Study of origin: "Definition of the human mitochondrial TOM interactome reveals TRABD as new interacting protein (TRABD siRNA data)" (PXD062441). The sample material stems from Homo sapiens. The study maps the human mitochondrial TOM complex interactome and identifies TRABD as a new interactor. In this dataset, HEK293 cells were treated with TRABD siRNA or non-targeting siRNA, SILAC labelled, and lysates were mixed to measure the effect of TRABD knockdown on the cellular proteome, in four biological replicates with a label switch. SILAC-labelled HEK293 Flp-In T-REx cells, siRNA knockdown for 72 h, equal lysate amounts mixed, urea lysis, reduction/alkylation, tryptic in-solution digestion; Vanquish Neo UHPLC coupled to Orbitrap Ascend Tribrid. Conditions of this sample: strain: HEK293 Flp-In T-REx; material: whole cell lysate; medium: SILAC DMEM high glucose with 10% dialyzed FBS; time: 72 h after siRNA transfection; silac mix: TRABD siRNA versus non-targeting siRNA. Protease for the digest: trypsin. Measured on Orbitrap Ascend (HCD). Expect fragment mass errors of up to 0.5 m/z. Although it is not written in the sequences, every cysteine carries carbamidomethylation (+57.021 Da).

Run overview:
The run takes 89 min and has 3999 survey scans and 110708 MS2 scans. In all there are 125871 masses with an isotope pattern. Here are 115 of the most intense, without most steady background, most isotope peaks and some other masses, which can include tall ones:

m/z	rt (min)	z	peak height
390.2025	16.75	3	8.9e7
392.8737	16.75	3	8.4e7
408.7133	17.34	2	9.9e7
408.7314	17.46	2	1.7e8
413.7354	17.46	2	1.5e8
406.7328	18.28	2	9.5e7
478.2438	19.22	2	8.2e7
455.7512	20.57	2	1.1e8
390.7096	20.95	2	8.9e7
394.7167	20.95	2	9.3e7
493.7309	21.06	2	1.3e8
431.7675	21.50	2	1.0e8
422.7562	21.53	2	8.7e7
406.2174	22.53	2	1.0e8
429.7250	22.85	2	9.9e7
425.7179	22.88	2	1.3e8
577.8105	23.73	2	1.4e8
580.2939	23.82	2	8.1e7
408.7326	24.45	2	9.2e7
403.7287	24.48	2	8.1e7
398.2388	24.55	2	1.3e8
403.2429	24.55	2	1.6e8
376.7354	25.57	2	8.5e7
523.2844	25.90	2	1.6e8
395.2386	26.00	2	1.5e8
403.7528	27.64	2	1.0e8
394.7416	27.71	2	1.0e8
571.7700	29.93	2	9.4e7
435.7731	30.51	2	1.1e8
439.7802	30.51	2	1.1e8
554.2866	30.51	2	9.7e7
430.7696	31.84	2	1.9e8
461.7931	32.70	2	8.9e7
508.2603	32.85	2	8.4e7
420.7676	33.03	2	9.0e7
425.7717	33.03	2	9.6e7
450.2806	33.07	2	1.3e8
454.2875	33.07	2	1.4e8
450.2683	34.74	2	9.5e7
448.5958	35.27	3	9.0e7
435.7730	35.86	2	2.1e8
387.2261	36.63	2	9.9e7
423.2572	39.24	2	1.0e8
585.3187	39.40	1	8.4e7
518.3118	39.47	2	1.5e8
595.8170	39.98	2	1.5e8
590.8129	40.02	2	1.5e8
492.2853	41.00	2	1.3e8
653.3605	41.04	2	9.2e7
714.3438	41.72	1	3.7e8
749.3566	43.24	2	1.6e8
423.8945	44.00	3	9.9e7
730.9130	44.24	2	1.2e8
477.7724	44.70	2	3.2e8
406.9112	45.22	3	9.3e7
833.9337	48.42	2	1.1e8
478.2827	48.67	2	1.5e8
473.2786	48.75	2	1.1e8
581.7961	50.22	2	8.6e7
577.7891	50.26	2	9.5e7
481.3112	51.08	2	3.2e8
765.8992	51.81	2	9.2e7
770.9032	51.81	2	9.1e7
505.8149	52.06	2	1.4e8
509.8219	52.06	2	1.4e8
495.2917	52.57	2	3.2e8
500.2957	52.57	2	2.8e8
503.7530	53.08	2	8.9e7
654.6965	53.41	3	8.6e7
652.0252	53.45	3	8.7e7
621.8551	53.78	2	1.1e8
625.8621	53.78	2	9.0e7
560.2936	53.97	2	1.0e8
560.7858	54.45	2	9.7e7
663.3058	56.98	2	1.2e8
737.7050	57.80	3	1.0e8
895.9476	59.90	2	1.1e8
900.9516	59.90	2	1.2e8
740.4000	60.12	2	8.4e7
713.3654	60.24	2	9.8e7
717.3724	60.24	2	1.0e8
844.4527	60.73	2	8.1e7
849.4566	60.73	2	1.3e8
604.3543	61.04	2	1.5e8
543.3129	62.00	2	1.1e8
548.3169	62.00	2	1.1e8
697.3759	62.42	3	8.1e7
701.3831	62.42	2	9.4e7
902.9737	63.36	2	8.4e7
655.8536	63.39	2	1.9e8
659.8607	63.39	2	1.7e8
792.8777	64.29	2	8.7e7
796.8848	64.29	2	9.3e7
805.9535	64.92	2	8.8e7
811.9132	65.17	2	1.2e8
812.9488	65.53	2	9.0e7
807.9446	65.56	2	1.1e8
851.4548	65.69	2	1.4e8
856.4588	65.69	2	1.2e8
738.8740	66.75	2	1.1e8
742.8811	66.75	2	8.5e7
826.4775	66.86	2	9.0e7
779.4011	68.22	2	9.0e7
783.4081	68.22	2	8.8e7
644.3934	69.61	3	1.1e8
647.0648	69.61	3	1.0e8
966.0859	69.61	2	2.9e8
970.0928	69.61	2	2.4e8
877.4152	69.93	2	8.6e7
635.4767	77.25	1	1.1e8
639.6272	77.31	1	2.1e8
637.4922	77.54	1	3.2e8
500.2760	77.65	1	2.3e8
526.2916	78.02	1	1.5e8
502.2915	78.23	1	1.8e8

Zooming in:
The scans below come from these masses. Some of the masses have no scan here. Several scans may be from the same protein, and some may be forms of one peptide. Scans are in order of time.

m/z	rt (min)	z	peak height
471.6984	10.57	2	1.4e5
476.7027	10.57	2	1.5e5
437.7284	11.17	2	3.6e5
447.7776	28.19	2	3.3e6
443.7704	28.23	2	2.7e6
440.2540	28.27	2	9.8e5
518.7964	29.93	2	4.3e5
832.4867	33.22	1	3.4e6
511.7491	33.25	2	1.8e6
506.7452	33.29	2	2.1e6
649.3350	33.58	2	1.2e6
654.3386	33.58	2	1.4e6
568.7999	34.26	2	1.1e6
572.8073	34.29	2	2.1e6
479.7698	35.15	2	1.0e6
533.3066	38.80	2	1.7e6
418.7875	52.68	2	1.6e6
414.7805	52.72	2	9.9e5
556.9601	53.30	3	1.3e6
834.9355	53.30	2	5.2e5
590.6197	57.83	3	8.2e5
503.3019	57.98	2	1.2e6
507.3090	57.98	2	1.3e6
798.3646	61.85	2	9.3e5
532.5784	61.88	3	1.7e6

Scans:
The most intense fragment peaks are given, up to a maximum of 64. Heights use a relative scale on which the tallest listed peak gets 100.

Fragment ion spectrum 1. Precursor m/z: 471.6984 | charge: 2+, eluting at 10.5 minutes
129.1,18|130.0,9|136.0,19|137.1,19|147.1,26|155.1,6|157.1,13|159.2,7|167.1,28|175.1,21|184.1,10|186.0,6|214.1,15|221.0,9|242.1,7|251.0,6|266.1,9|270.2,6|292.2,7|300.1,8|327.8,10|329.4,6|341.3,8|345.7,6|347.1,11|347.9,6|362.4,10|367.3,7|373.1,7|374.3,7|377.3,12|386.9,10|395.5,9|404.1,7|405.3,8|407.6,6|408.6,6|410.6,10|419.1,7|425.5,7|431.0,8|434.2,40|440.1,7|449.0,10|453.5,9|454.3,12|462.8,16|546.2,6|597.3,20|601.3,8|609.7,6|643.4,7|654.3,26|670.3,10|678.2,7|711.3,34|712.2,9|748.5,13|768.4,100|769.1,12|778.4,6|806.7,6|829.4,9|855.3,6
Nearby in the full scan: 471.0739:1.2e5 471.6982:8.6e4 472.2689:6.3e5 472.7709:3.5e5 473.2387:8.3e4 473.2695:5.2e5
Call: SSGGGYSGDR
P(correct): 0.99
Ions assigned:
- Imm-Y, 136.0
- a2, 147.1
- b2-H2O or y1-H2O, 157.1
- b2 or y1, 175.1
- b3-H2O, 214.1
- y6^2+, 327.8
- y3, 347.1
- y4, 434.2
- prec-H2O^2+, 462.8
- y5, 597.3
- y6, 654.3
- y7, 711.3
- y7 iso1, 712.2
- y8, 768.4
- y9, 855.3

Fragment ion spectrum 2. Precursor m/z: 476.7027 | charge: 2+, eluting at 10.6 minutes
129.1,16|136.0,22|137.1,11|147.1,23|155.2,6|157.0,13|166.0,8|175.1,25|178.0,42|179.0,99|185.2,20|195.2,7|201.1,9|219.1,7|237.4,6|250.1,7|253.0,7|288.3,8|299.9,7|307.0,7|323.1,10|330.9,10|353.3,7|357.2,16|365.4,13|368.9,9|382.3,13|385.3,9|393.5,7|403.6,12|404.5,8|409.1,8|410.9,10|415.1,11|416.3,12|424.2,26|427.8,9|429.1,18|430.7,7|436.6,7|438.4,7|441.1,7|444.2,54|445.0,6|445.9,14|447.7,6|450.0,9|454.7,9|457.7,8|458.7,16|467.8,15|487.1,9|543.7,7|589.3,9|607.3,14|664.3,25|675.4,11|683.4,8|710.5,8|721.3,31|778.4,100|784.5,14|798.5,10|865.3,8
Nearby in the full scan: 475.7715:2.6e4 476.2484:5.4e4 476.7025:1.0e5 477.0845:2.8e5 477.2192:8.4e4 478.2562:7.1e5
Compared with scan 1, this peptide measures about 10.01 Da heavier. Moved by the same mass: that scan's y3 to 357.2, y4 to 444.2, y5 to 607.3, y6 to 664.3, y7 to 721.3.
Call: SSGGGYSGDR(+10.01)
P(correct): 0.99
Ions assigned:
- Imm-Y, 136.0
- a2, 147.1
- b2-H2O, 157.0
- b2, 175.1
- y1, 185.2
- y3, 357.2
- y4, 444.2
- y4 iso1, 445.0
- prec-H2O^2+, 467.8
- y5-H2O, 589.3
- y5, 607.3
- y6, 664.3
- y7, 721.3
- y8, 778.4
- y9, 865.3

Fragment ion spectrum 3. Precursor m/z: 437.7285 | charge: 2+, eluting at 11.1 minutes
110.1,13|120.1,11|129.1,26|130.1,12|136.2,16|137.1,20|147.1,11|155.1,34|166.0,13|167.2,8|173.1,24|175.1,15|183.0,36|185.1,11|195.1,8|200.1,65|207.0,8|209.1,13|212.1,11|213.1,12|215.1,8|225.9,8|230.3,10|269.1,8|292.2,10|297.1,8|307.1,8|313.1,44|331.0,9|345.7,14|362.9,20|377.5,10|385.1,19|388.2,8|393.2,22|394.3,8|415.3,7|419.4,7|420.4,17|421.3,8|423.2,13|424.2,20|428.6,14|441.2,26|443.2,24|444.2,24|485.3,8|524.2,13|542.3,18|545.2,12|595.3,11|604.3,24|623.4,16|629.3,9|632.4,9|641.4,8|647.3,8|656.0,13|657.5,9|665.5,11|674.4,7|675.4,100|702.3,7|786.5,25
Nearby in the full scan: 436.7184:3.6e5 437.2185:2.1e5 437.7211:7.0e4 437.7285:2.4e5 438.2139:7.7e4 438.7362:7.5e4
Call: AQAYQTGK(+8.01)
P(correct): 0.99
Ions assigned:
- Imm-Y, 136.2
- y1-H2O, 137.1
- y1, 155.1
- b2-NH3, 183.0
- y2-NH3, 195.1
- b2, 200.1
- y2, 212.1
- y3, 313.1
- y4-NH3, 424.2
- prec-H2O^2+, 428.6
- y4, 441.2
- b5-NH3, 545.2
- y5, 604.3
- y6, 675.4
- b7-H2O, 702.3

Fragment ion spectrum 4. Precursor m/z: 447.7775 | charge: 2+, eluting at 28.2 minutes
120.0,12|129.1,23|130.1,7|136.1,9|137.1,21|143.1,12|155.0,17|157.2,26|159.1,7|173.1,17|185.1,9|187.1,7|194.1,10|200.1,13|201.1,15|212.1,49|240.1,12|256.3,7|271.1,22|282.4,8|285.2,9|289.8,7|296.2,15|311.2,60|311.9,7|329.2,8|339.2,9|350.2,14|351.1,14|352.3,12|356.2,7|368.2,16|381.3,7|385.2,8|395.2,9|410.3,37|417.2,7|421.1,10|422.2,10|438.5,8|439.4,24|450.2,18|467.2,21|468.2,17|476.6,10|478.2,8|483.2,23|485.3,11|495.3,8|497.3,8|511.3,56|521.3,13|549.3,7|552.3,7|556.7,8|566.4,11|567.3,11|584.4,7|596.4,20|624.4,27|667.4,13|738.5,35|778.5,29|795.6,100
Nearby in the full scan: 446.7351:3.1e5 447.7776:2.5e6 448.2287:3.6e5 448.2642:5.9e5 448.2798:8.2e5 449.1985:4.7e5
Call: VGNLTVVGK(+8.01)
P(correct): 0.99
Ions assigned:
- a2, 129.1
- y1-H2O, 137.1
- y1, 155.0
- b2, 157.2
- y2, 212.1
- y5^2+, 256.3
- b3, 271.1
- y3, 311.2
- a4, 356.2
- y4, 410.3
- b5-H2O, 467.2
- b5, 485.3
- y5, 511.3
- b6-H2O, 566.4
- b6-NH3, 567.3
- b6, 584.4
- y6, 624.4
- y7, 738.5
- y8, 795.6

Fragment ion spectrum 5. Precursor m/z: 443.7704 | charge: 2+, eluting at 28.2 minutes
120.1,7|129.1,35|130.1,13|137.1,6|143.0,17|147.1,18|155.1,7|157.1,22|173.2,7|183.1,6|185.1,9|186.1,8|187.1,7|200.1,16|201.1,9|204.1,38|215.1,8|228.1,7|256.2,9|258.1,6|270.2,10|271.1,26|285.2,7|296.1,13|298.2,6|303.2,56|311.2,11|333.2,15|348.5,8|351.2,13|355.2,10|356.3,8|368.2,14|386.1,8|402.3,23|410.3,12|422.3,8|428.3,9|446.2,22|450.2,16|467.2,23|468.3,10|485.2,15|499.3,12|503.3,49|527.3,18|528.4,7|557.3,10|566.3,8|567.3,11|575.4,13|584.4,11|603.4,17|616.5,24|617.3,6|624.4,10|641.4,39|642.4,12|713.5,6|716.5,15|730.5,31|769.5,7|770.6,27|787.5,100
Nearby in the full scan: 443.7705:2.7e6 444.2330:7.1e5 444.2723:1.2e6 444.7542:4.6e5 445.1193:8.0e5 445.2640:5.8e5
Against scan 4, this peptide measures about 8.01 Da lighter. Shared peaks include that scan's b2, b3, b5 and b6. Moved by the same mass: that scan's y1 to 147.1, y2 to 204.1, y3 to 303.2, y4 to 402.3, y5 to 503.3.
Call: VGNLTVVGK
P(correct): 0.99
Ions assigned:
- a2, 129.1
- y1, 147.1
- b2, 157.1
- y2, 204.1
- b3, 271.1
- y3-H2O, 285.2
- y3, 303.2
- y4, 402.3
- b5-H2O, 467.2
- b5, 485.2
- y5, 503.3
- b6-H2O, 566.3
- b6-NH3, 567.3
- b6, 584.4
- y6, 616.5
- y6 iso1, 617.3
- y7-NH3, 713.5
- y7, 730.5
- y8-H2O, 769.5
- y8, 787.5

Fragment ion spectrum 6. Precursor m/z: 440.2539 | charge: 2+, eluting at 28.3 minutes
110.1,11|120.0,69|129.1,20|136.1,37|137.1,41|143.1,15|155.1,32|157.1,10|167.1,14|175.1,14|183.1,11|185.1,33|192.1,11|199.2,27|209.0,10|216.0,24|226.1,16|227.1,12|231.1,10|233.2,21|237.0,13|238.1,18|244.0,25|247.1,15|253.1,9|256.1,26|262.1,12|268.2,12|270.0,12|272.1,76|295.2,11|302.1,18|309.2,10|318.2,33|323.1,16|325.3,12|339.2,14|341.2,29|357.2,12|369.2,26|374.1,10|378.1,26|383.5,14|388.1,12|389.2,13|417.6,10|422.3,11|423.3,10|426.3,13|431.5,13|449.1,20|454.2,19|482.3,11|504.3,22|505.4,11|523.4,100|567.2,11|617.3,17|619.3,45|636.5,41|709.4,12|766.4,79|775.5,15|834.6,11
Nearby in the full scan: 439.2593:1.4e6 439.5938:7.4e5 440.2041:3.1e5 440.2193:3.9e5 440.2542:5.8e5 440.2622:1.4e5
Call: NELPSAIK(+8.01)
P(correct): 0.99
Ions assigned:
- y1-H2O, 137.1
- y1, 155.1
- a2, 216.0
- b2-H2O, 226.1
- b2, 244.0
- y2, 268.2
- b3-H2O or y3, 339.2
- b3, 357.2
- y7^2+, 383.5
- y4, 426.3
- prec-H2O^2+, 431.5
- b4, 454.2
- y5, 523.4
- y6, 636.5

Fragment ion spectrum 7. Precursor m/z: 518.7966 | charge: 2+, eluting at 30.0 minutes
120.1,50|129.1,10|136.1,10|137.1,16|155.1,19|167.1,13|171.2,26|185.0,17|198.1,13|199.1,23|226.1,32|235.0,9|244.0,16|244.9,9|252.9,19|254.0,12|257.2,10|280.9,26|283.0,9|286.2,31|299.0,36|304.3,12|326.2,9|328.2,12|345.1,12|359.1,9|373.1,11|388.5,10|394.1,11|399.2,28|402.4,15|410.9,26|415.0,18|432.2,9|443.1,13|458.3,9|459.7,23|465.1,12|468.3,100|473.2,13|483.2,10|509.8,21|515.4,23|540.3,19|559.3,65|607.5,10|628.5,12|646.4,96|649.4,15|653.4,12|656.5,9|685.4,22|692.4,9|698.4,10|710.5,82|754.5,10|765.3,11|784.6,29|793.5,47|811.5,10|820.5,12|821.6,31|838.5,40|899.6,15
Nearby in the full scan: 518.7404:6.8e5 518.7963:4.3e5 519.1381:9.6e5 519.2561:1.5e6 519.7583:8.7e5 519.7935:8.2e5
Call: TPQGLSNLAK(+8.01)
P(correct): 0.99
Ions assigned:
- y1-H2O, 137.1
- y1, 155.1
- a2, 171.2
- b2, 199.1
- y2, 226.1
- a3, 299.0
- y9^2+, 468.3
- prec-H2O^2+, 509.8
- y5, 540.3
- y6, 653.4
- y7-H2O, 692.4
- b7, 698.4
- y7, 710.5
- b8-H2O, 793.5
- b8, 811.5
- y8-H2O, 820.5
- y8, 838.5

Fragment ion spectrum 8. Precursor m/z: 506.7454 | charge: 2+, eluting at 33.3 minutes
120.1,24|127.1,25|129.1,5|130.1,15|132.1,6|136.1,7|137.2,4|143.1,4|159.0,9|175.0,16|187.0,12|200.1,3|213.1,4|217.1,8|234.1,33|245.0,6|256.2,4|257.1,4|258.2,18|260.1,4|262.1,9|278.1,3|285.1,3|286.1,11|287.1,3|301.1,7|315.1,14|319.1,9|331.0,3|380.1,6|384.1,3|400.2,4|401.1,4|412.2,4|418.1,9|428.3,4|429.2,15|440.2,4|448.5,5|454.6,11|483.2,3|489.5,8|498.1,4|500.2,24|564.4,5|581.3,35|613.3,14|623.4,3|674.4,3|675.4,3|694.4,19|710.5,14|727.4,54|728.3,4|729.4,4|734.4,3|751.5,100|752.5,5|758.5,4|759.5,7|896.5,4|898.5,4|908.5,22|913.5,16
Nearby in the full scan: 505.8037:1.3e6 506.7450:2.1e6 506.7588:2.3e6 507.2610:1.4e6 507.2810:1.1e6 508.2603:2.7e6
Call: NFGLYNER
P(correct): 0.99
Ions assigned:
- Imm-F, 120.1
- Imm-Y, 136.1
- y1, 175.0
- a2, 234.1
- b2-NH3, 245.0
- b2, 262.1
- y2-H2O, 286.1
- b3-H2O, 301.1
- b3, 319.1
- y3-H2O, 400.2
- y3-NH3, 401.1
- y3, 418.1
- y4, 581.3
- y5, 694.4
- y6-NH3, 734.4
- y6, 751.5
- y6 iso1, 752.5
- y7, 898.5

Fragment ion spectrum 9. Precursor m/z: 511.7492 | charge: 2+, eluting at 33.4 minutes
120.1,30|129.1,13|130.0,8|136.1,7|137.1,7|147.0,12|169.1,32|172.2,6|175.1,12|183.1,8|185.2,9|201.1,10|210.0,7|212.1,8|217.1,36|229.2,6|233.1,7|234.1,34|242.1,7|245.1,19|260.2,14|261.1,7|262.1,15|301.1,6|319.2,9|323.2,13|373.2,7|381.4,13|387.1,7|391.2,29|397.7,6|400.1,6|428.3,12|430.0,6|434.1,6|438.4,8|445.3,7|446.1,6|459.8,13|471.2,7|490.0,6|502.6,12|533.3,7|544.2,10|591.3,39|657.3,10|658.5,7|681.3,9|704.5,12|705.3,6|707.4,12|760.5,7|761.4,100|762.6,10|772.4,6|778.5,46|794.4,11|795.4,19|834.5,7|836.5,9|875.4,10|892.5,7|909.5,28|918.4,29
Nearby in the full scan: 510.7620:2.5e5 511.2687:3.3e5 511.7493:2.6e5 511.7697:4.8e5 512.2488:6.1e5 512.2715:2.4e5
Relative to scan 8, this peptide measures about 10.01 Da heavier. Recurring here: that scan's b2 and b3. Shifted by that mass: scan 8's y1 to 185.2, y3 to 428.3, y4 to 591.3, y5 to 704.5, y6 to 761.4.
Call: NFGLYNER(+10.01)
P(correct): 0.99
Ions assigned:
- Imm-F, 120.1
- Imm-Y, 136.1
- y1, 185.2
- a2, 234.1
- b2-NH3, 245.1
- b2, 262.1
- b3-H2O, 301.1
- b3, 319.2
- y6^2+, 381.4
- y3, 428.3
- prec-H2O^2+, 502.6
- y4, 591.3
- y5, 704.5
- y5 iso1, 705.3
- y6, 761.4
- y6 iso1, 762.6

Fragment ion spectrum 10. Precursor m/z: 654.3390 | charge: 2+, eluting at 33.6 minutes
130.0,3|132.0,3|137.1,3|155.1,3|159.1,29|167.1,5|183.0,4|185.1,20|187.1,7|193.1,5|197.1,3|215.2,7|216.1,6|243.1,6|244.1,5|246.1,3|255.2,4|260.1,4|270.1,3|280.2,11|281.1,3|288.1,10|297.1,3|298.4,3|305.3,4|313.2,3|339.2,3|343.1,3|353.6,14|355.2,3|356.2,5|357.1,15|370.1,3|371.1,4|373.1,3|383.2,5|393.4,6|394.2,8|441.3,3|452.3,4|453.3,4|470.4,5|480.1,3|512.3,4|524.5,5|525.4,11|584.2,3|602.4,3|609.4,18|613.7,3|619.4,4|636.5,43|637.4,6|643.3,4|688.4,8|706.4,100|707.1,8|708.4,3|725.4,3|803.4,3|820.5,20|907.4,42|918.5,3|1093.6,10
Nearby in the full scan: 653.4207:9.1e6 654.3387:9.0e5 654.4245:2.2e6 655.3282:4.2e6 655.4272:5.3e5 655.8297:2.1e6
Call: ITWSNPPAQGAR(+10.01)
P(correct): 0.99
Ions assigned:
- Imm-W, 159.1
- y1-H2O, 167.1
- y1, 185.1
- a2, 187.1
- b2-H2O, 197.1
- b2, 215.2
- y6^2+, 305.3
- y3, 313.2
- y7^2+, 353.6
- b3-H2O, 383.2
- y4, 441.3
- b4-H2O, 470.4
- y5, 512.3
- b5-H2O, 584.2
- b5, 602.4
- y6, 609.4
- y7-H2O, 688.4
- y7, 706.4
- y8-NH3, 803.4
- y8, 820.5
- y9, 907.4
- y10, 1093.6

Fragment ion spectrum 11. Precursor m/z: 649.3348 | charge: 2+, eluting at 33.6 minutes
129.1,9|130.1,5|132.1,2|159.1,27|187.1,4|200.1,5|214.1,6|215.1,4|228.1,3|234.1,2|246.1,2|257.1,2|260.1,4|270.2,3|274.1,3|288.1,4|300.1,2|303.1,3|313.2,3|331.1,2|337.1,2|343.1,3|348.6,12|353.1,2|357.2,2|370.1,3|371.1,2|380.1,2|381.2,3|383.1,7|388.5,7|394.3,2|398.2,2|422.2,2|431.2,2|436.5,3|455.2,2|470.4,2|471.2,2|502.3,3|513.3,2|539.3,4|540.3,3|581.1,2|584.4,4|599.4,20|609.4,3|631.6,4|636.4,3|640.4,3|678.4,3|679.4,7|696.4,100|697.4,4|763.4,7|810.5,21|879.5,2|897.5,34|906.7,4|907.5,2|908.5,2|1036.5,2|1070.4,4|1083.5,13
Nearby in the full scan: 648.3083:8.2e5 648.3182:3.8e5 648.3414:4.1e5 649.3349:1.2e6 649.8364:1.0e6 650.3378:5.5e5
Against scan 10, the neutral mass is about 10.01 Da lighter. Moved by the same mass: that scan's y3 to 303.1, y4 to 431.2, y5 to 502.3, y6 to 599.4, y7 to 696.4.
Call: ITWSNPPAQGAR
P(correct): 0.99
Ions assigned:
- Imm-W, 159.1
- a2, 187.1
- y2, 246.1
- y3, 303.1
- y7^2+, 348.6
- b3-H2O, 383.1
- y4, 431.2
- b4-H2O, 470.4
- y5, 502.3
- b5-H2O, 584.4
- y6, 599.4
- prec-H2O^2+, 640.4
- y7-H2O, 678.4
- y7-NH3, 679.4
- y7, 696.4
- y7 iso1, 697.4
- y8, 810.5
- y9-H2O, 879.5
- y9, 897.5
- y10, 1083.5

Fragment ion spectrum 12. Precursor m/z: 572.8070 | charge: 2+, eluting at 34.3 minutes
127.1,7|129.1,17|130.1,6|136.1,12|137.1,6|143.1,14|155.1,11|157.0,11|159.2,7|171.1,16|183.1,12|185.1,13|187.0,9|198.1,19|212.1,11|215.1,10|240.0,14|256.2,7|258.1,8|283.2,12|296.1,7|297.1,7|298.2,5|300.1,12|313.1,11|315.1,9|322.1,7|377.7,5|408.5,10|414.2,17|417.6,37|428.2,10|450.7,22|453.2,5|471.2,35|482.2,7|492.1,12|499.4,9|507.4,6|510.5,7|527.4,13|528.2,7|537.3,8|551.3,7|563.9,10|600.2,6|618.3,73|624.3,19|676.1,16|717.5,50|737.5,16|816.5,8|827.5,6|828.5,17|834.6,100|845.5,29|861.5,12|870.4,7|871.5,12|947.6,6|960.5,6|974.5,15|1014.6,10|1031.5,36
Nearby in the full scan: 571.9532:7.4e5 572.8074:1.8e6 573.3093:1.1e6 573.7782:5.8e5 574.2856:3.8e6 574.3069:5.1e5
Call: LGEQVFGTTGK(+8.01)
P(correct): 0.99
Ions assigned:
- a2, 143.1
- y1, 155.1
- b2, 171.1
- y2, 212.1
- y3-NH3, 296.1
- b3, 300.1
- y3, 313.1
- y4, 414.2
- b4, 428.2
- y5-H2O, 453.2
- y5, 471.2
- y10-H2O^2+, 507.4
- b5, 527.4
- prec-H2O^2+, 563.9
- y6, 618.3
- y7, 717.5
- y8-H2O, 827.5
- y8, 845.5
- y9, 974.5
- y10, 1031.5

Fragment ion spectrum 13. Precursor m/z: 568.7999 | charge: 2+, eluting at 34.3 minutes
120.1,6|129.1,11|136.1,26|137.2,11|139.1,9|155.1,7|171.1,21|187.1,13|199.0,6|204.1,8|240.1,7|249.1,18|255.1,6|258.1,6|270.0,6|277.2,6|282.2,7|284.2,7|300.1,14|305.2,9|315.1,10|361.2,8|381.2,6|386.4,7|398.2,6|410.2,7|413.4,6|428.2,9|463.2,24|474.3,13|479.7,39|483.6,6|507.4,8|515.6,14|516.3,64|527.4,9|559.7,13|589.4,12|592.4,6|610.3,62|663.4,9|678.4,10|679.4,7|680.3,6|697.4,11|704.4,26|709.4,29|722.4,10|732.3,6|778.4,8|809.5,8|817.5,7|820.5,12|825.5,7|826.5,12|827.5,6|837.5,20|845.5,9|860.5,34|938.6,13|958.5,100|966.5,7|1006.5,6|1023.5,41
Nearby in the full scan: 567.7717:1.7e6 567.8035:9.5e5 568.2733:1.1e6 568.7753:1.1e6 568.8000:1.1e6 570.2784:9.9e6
Against scan 12, the neutral mass is about 8.01 Da lighter. Recurring here: that scan's b2, b3, b4 and b5. Moved by the same mass: scan 12's y2 to 204.1, y3 to 305.2, y5 to 463.2, y6 to 610.3, y7 to 709.4.
Call: LGEQVFGTTGK
P(correct): 0.99
Ions assigned:
- Imm-F, 120.1
- y1-H2O, 129.1
- b2, 171.1
- y2-NH3, 187.1
- y2, 204.1
- b3-H2O, 282.2
- b3, 300.1
- y3, 305.2
- b4-H2O, 410.2
- b4, 428.2
- y5, 463.2
- b5, 527.4
- prec-H2O^2+, 559.7
- y6-H2O, 592.4
- y6, 610.3
- y7, 709.4
- y8, 837.5
- y9, 966.5
- y10-NH3, 1006.5
- y10, 1023.5

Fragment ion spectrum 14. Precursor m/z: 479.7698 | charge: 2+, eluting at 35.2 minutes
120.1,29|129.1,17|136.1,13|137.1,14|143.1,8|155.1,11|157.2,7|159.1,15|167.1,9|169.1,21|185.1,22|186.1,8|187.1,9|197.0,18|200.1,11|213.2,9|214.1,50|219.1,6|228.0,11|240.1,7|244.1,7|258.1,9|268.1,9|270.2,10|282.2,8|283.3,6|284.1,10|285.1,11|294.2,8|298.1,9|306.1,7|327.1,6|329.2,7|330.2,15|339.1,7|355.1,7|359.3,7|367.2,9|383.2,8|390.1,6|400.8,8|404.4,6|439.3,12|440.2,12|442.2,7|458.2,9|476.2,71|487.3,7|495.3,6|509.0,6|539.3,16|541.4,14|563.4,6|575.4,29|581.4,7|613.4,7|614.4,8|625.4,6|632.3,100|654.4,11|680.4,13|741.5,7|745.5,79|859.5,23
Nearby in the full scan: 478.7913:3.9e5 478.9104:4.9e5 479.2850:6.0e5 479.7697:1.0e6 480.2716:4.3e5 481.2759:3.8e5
Call: VNLGVGAYR(+10.01)
P(correct): 0.99
Ions assigned:
- Imm-Y, 136.1
- y1-H2O, 167.1
- y1, 185.1
- b2-NH3, 197.0
- b2, 214.1
- b3, 327.1
- y2-H2O, 330.2
- b4-NH3, 367.2
- y4, 476.2
- y5, 575.4
- y6, 632.3
- y7, 745.5
- y8, 859.5

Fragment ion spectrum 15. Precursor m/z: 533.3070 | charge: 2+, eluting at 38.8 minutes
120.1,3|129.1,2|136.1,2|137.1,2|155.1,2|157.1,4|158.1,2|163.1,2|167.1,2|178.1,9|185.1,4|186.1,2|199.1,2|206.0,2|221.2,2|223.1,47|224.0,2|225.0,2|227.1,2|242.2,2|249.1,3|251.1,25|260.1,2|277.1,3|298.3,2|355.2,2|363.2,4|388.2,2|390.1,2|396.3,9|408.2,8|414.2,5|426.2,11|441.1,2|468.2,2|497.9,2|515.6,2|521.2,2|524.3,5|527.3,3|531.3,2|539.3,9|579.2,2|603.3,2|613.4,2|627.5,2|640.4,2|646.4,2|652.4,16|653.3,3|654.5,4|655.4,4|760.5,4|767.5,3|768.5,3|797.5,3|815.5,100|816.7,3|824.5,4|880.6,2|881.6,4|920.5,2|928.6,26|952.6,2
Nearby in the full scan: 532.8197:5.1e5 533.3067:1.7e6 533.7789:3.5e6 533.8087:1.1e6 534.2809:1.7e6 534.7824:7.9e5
Call: HIYLLPSGR(+10.01)
P(correct): 0.99
Ions assigned:
- Imm-Y, 136.1
- y1, 185.1
- a2, 223.1
- b2, 251.1
- b3-H2O, 396.3
- y4-H2O or y7^2+, 408.2
- b3, 414.2
- y4, 426.2
- prec-H2O^2+, 524.3
- b4, 527.3
- y5, 539.3
- b5, 640.4
- y6, 652.4
- y6 iso1, 653.3
- y7-H2O, 797.5
- y7, 815.5
- y7 iso1, 816.7
- b7, 824.5
- b8, 881.6
- y8, 928.6

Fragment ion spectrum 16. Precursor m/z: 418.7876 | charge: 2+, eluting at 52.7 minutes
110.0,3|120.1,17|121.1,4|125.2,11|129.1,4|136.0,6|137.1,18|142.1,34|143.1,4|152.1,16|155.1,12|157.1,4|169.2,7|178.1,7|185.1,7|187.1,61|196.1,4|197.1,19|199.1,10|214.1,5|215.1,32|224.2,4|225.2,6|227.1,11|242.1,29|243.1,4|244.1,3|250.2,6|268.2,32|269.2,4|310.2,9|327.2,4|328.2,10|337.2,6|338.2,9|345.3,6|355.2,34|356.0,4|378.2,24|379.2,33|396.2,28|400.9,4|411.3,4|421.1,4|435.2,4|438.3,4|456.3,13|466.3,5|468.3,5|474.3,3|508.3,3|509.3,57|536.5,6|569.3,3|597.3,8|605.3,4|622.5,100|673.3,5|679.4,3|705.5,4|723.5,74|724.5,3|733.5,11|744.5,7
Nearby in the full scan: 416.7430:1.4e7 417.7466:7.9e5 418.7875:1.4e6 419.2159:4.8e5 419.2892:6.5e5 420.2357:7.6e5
Call: LTLLQLK(+8.01)
P(correct): 0.99
Ions assigned:
- y1-H2O, 137.1
- y1, 155.1
- a2, 187.1
- b2-H2O, 197.1
- b2, 215.1
- y2-H2O, 250.2
- y2, 268.2
- b3-H2O, 310.2
- b3, 328.2
- y3-H2O, 378.2
- y3, 396.2
- y4, 509.3
- b5, 569.3
- y5, 622.5
- y6-H2O, 705.5
- y6, 723.5
- y6 iso1, 724.5

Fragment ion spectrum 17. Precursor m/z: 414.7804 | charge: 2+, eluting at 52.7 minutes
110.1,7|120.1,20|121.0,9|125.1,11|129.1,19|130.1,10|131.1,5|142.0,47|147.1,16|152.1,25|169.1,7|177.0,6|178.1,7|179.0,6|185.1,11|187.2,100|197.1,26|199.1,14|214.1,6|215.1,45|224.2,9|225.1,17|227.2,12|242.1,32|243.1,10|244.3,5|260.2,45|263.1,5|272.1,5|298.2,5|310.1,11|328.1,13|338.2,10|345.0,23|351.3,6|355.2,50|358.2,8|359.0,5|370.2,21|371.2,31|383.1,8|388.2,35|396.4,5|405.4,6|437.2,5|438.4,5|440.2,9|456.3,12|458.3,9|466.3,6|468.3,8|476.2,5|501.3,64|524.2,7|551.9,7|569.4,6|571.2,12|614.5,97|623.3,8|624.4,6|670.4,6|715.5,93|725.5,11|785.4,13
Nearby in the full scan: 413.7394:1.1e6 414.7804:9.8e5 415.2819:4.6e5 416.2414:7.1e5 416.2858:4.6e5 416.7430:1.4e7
Compared with scan 16, the neutral mass is about 8.01 Da lighter. The peaks in common include that scan's b2, b3 and b5. Shifted by that mass: that scan's y1 to 147.1, y2 to 260.2, y3 to 388.2, y4 to 501.3, y5 to 614.5.
Call: LTLLQLK
P(correct): 0.99
Ions assigned:
- y1-H2O, 129.1
- y1, 147.1
- a2, 187.2
- b2-H2O, 197.1
- b2, 215.1
- y2-H2O, 242.1
- y2, 260.2
- b3-H2O, 310.1
- b3, 328.1
- y6^2+, 358.2
- y3-H2O, 370.2
- y3-NH3, 371.2
- y3, 388.2
- y4, 501.3
- b5, 569.4
- y5, 614.5
- y6, 715.5

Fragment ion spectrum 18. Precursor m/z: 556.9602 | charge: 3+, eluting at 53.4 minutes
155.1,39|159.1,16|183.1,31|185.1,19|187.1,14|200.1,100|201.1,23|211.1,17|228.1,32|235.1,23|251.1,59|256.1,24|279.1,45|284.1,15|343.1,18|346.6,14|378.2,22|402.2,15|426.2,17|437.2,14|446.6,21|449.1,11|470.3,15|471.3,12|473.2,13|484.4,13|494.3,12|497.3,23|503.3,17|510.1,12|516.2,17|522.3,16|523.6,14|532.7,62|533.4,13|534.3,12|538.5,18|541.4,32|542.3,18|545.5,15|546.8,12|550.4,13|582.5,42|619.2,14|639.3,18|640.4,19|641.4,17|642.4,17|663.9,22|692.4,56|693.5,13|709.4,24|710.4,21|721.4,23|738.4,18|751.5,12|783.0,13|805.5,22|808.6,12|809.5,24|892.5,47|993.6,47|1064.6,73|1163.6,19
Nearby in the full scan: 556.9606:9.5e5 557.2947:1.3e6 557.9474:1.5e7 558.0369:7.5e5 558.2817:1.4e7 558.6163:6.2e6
Call: NLDYVATSIHEAVTK(+8.01)
P(correct): 0.99
Ions assigned:
- y1, 155.1
- a2, 200.1
- b2-NH3, 211.1
- b2, 228.1
- y2, 256.1
- b3, 343.1
- y4, 426.2
- y9^2+, 497.3
- y10^2+, 532.7
- y11^2+, 582.5
- y12^2+, 663.9
- y6, 692.4
- y6 iso1, 693.5
- y13^2+, 721.4
- y7, 805.5
- y8, 892.5
- y9, 993.6
- y10, 1064.6
- y11, 1163.6

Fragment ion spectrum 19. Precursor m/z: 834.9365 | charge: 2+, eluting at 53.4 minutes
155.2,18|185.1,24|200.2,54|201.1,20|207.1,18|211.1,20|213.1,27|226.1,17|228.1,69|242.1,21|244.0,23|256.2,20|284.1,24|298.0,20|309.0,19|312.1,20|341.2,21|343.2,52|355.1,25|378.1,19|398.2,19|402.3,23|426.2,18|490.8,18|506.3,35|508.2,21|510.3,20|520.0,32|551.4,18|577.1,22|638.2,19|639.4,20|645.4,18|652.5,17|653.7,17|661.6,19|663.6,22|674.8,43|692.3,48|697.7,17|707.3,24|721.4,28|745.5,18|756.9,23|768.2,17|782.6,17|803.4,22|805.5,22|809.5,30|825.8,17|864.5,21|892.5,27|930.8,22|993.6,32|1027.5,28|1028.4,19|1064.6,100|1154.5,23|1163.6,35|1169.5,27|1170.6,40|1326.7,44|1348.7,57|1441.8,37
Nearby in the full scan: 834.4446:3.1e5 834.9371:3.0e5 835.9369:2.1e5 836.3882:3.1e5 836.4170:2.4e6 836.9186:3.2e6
Same neutral mass as scan 18, at another charge and at about the same time. The peaks in common include scan 18's y4, y6, y7, y8, y9, y10, y11 and y13^2+.
Call: NLDYVATSIHEAVTK(+8.01)
P(correct): 0.99
Ions assigned:
- y1, 155.2
- a2, 200.2
- b2-NH3, 211.1
- b2, 228.1
- y2, 256.2
- b3, 343.2
- y3, 355.1
- y4, 426.2
- b4, 506.3
- y6, 692.3
- y13^2+, 721.4
- y7, 805.5
- prec-H2O^2+, 825.8
- b8, 864.5
- y8, 892.5
- y9, 993.6
- y10, 1064.6
- y11, 1163.6
- y12, 1326.7
- y13, 1441.8

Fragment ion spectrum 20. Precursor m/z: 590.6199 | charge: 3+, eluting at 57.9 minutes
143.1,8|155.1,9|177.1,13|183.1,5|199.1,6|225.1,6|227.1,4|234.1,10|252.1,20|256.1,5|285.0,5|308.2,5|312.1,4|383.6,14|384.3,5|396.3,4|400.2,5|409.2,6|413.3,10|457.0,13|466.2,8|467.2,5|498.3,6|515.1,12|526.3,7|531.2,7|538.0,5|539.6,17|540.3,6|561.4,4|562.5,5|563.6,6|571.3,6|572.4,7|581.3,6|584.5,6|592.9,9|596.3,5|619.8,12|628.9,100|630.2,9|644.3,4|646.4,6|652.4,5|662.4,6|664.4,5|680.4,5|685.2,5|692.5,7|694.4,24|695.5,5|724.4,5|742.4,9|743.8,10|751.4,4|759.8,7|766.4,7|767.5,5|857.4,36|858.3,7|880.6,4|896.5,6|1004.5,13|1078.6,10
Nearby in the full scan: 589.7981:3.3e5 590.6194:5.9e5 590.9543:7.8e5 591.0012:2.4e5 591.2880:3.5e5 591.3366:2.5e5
Call: R(+10.01)VFITDDFHDMMPK(+8.01)
P(correct): 0.99
Ions assigned:
- y1, 155.1
- y2-H2O, 234.1
- y2, 252.1
- y6^2+, 383.6
- b3-NH3, 396.3
- b3, 413.3
- y7^2+, 457.0
- a4, 498.3
- y8^2+, 515.1
- b4, 526.3
- b13^3+, 539.6
- b9^2+, 571.3
- y9^2+, 572.4
- b10-H2O^2+, 619.8
- b10^2+, 628.9
- b11^2+, 694.4
- b6-H2O, 724.4
- b6, 742.4
- y12-H2O^2+, 743.8
- b12^2+, 759.8
- y6, 766.4
- b7, 857.4
- b7 iso1, 858.3
- b8, 1004.5

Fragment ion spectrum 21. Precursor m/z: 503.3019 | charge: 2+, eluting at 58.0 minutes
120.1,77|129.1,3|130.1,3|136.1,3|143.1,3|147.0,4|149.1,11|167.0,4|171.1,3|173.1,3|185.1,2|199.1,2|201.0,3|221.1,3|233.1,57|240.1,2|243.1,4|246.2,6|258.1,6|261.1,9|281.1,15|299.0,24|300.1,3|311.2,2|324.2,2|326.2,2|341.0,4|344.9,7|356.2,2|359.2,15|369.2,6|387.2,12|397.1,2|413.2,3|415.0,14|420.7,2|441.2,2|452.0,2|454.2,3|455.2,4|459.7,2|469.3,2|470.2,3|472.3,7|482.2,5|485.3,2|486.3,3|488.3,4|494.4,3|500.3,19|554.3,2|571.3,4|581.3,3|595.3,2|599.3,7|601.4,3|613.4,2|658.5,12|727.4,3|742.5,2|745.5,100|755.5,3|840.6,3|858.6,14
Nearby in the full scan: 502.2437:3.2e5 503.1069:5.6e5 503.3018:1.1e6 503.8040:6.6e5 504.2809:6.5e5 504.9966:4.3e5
Call: FLSGLELVK
P(correct): 0.99
Ions assigned:
- y1-H2O, 129.1
- y1-NH3, 130.1
- y1, 147.0
- a2, 233.1
- b2-H2O, 243.1
- y2, 246.2
- b2, 261.1
- y3, 359.2
- b4-H2O, 387.2
- y4-H2O, 470.2
- y4, 488.3
- b5-H2O, 500.3
- y5, 601.4
- y6, 658.5
- y7-H2O, 727.4
- y7, 745.5
- y8-H2O, 840.6
- y8, 858.6

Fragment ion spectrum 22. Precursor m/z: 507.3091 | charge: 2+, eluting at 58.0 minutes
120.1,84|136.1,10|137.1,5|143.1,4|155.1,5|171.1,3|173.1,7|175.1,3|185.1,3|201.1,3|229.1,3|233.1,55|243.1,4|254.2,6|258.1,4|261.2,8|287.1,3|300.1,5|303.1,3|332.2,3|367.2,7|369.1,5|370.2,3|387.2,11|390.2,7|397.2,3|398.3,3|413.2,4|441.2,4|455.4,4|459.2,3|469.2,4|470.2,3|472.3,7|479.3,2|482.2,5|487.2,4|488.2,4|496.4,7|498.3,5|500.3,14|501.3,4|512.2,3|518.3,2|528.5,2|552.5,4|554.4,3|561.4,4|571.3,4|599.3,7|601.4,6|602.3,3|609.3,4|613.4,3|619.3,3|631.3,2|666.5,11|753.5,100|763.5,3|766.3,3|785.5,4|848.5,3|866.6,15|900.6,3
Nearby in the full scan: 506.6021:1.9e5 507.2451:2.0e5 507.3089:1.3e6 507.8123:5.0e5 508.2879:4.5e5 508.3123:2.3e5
Against scan 21, the neutral mass is about 8.01 Da heavier. Recurring here: that scan's b2. Shifted by that mass: scan 21's y1 to 155.1, y2 to 254.2, y3 to 367.2, y4 to 496.4, y5 to 609.3.
Call: FLSGLELVK(+8.01)
P(correct): 0.99
Ions assigned:
- y1, 155.1
- a2, 233.1
- b2-H2O, 243.1
- y2, 254.2
- b2, 261.2
- y3, 367.2
- b4-H2O, 387.2
- y4-NH3, 479.3
- y4, 496.4
- b5-H2O, 500.3
- b5-H2O iso1, 501.3
- b5, 518.3
- y5, 609.3
- y6, 666.5
- y7, 753.5
- y8-H2O, 848.5
- y8, 866.6

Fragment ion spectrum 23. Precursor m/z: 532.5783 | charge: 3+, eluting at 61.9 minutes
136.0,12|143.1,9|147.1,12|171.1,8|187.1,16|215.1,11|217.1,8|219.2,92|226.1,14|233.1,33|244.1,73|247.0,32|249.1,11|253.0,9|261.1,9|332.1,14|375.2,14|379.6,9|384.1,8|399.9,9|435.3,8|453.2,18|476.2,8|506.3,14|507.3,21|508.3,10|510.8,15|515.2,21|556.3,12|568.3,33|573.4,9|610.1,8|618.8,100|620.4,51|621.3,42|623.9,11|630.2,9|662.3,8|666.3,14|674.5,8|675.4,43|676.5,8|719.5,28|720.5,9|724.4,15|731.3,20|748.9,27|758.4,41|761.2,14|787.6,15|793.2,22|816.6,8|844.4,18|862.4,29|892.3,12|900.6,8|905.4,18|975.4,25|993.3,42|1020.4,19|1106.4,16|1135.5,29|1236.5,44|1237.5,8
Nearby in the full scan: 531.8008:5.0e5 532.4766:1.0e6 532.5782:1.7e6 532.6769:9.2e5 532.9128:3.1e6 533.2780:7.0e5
Call: VFITDDFHDMMPK
P(correct): 0.99
Ions assigned:
- y1, 147.1
- a2, 219.2
- y2-H2O, 226.1
- y2, 244.1
- b2, 247.0
- y3, 375.2
- y6^2+, 379.6
- y7^2+, 453.2
- y4, 506.3
- y8^2+, 510.8
- y9^2+, 568.3
- y10^2+, 618.8
- y5, 621.3
- y11-H2O^2+, 666.3
- y11^2+, 675.4
- y12^2+, 748.9
- y6, 758.4
- y7, 905.4
- b8, 975.4
- y8, 1020.4
- y9, 1135.5
- y10, 1236.5
- y10 iso1, 1237.5

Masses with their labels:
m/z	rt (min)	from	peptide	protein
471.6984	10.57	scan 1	SSGGGYSGDR	TAF15
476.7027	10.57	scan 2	SSGGGYSGDR(+10.01)	TAF15
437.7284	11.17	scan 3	AQAYQTGK(+8.01)	HSP90B1 (or a close relative)
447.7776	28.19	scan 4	VGNLTVVGK(+8.01)	GOT1
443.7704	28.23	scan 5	VGNLTVVGK	GOT1
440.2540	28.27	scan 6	NELPSAIK(+8.01)	SLC38A1
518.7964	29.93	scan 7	TPQGLSNLAK(+8.01)	TP53RK
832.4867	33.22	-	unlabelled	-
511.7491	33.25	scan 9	NFGLYNER(+10.01)	GOT1
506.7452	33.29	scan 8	NFGLYNER	GOT1
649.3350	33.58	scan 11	ITWSNPPAQGAR	GOT1
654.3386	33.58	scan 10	ITWSNPPAQGAR(+10.01)	GOT1
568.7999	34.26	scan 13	LGEQVFGTTGK	SLC38A1
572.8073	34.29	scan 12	LGEQVFGTTGK(+8.01)	SLC38A1
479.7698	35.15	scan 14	VNLGVGAYR(+10.01)	GOT1
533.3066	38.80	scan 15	HIYLLPSGR(+10.01)	GOT1
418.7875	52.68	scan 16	LTLLQLK(+8.01)	PLBD2
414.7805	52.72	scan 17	LTLLQLK	PLBD2
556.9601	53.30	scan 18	NLDYVATSIHEAVTK(+8.01)	GOT1
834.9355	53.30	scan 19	NLDYVATSIHEAVTK(+8.01)	GOT1
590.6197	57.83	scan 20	R(+10.01)VFITDDFHDMMPK(+8.01)	HSP90B1
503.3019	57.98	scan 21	FLSGLELVK	TP53RK
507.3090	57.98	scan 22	FLSGLELVK(+8.01)	TP53RK
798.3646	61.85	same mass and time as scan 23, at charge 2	VFITDDFHDMMPK	HSP90B1
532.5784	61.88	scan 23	VFITDDFHDMMPK	HSP90B1

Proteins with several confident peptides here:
- Scans 3, 20 and 23: 3 peptides of Endoplasmin (HSP90B1, P14625). These scans cover residues 415-428 and 664-671 of its 803 residues. 1 of the peptides could also come from a close relative.
- Scans 4, 5, 8, 9, 10, 11, 14, 15, 18 and 19: 6 peptides of Aspartate aminotransferase, cytoplasmic (GOT1, P17174). These scans cover residues 34-42, 260-276, 294-305, 379-387 and 397-411 of its 413 residues.
- Scans 6, 12 and 13: 2 peptides of Sodium-coupled neutral amino acid symporter 1 (SLC38A1, Q9H2H9). These scans cover residues 137-147 and 171-178 of its 487 residues.
- Scans 7, 21 and 22: 2 peptides of EKC/KEOPS complex subunit TP53RK (TP53RK, Q96S44). These scans cover residues 32-40 and 135-144 of its 253 residues.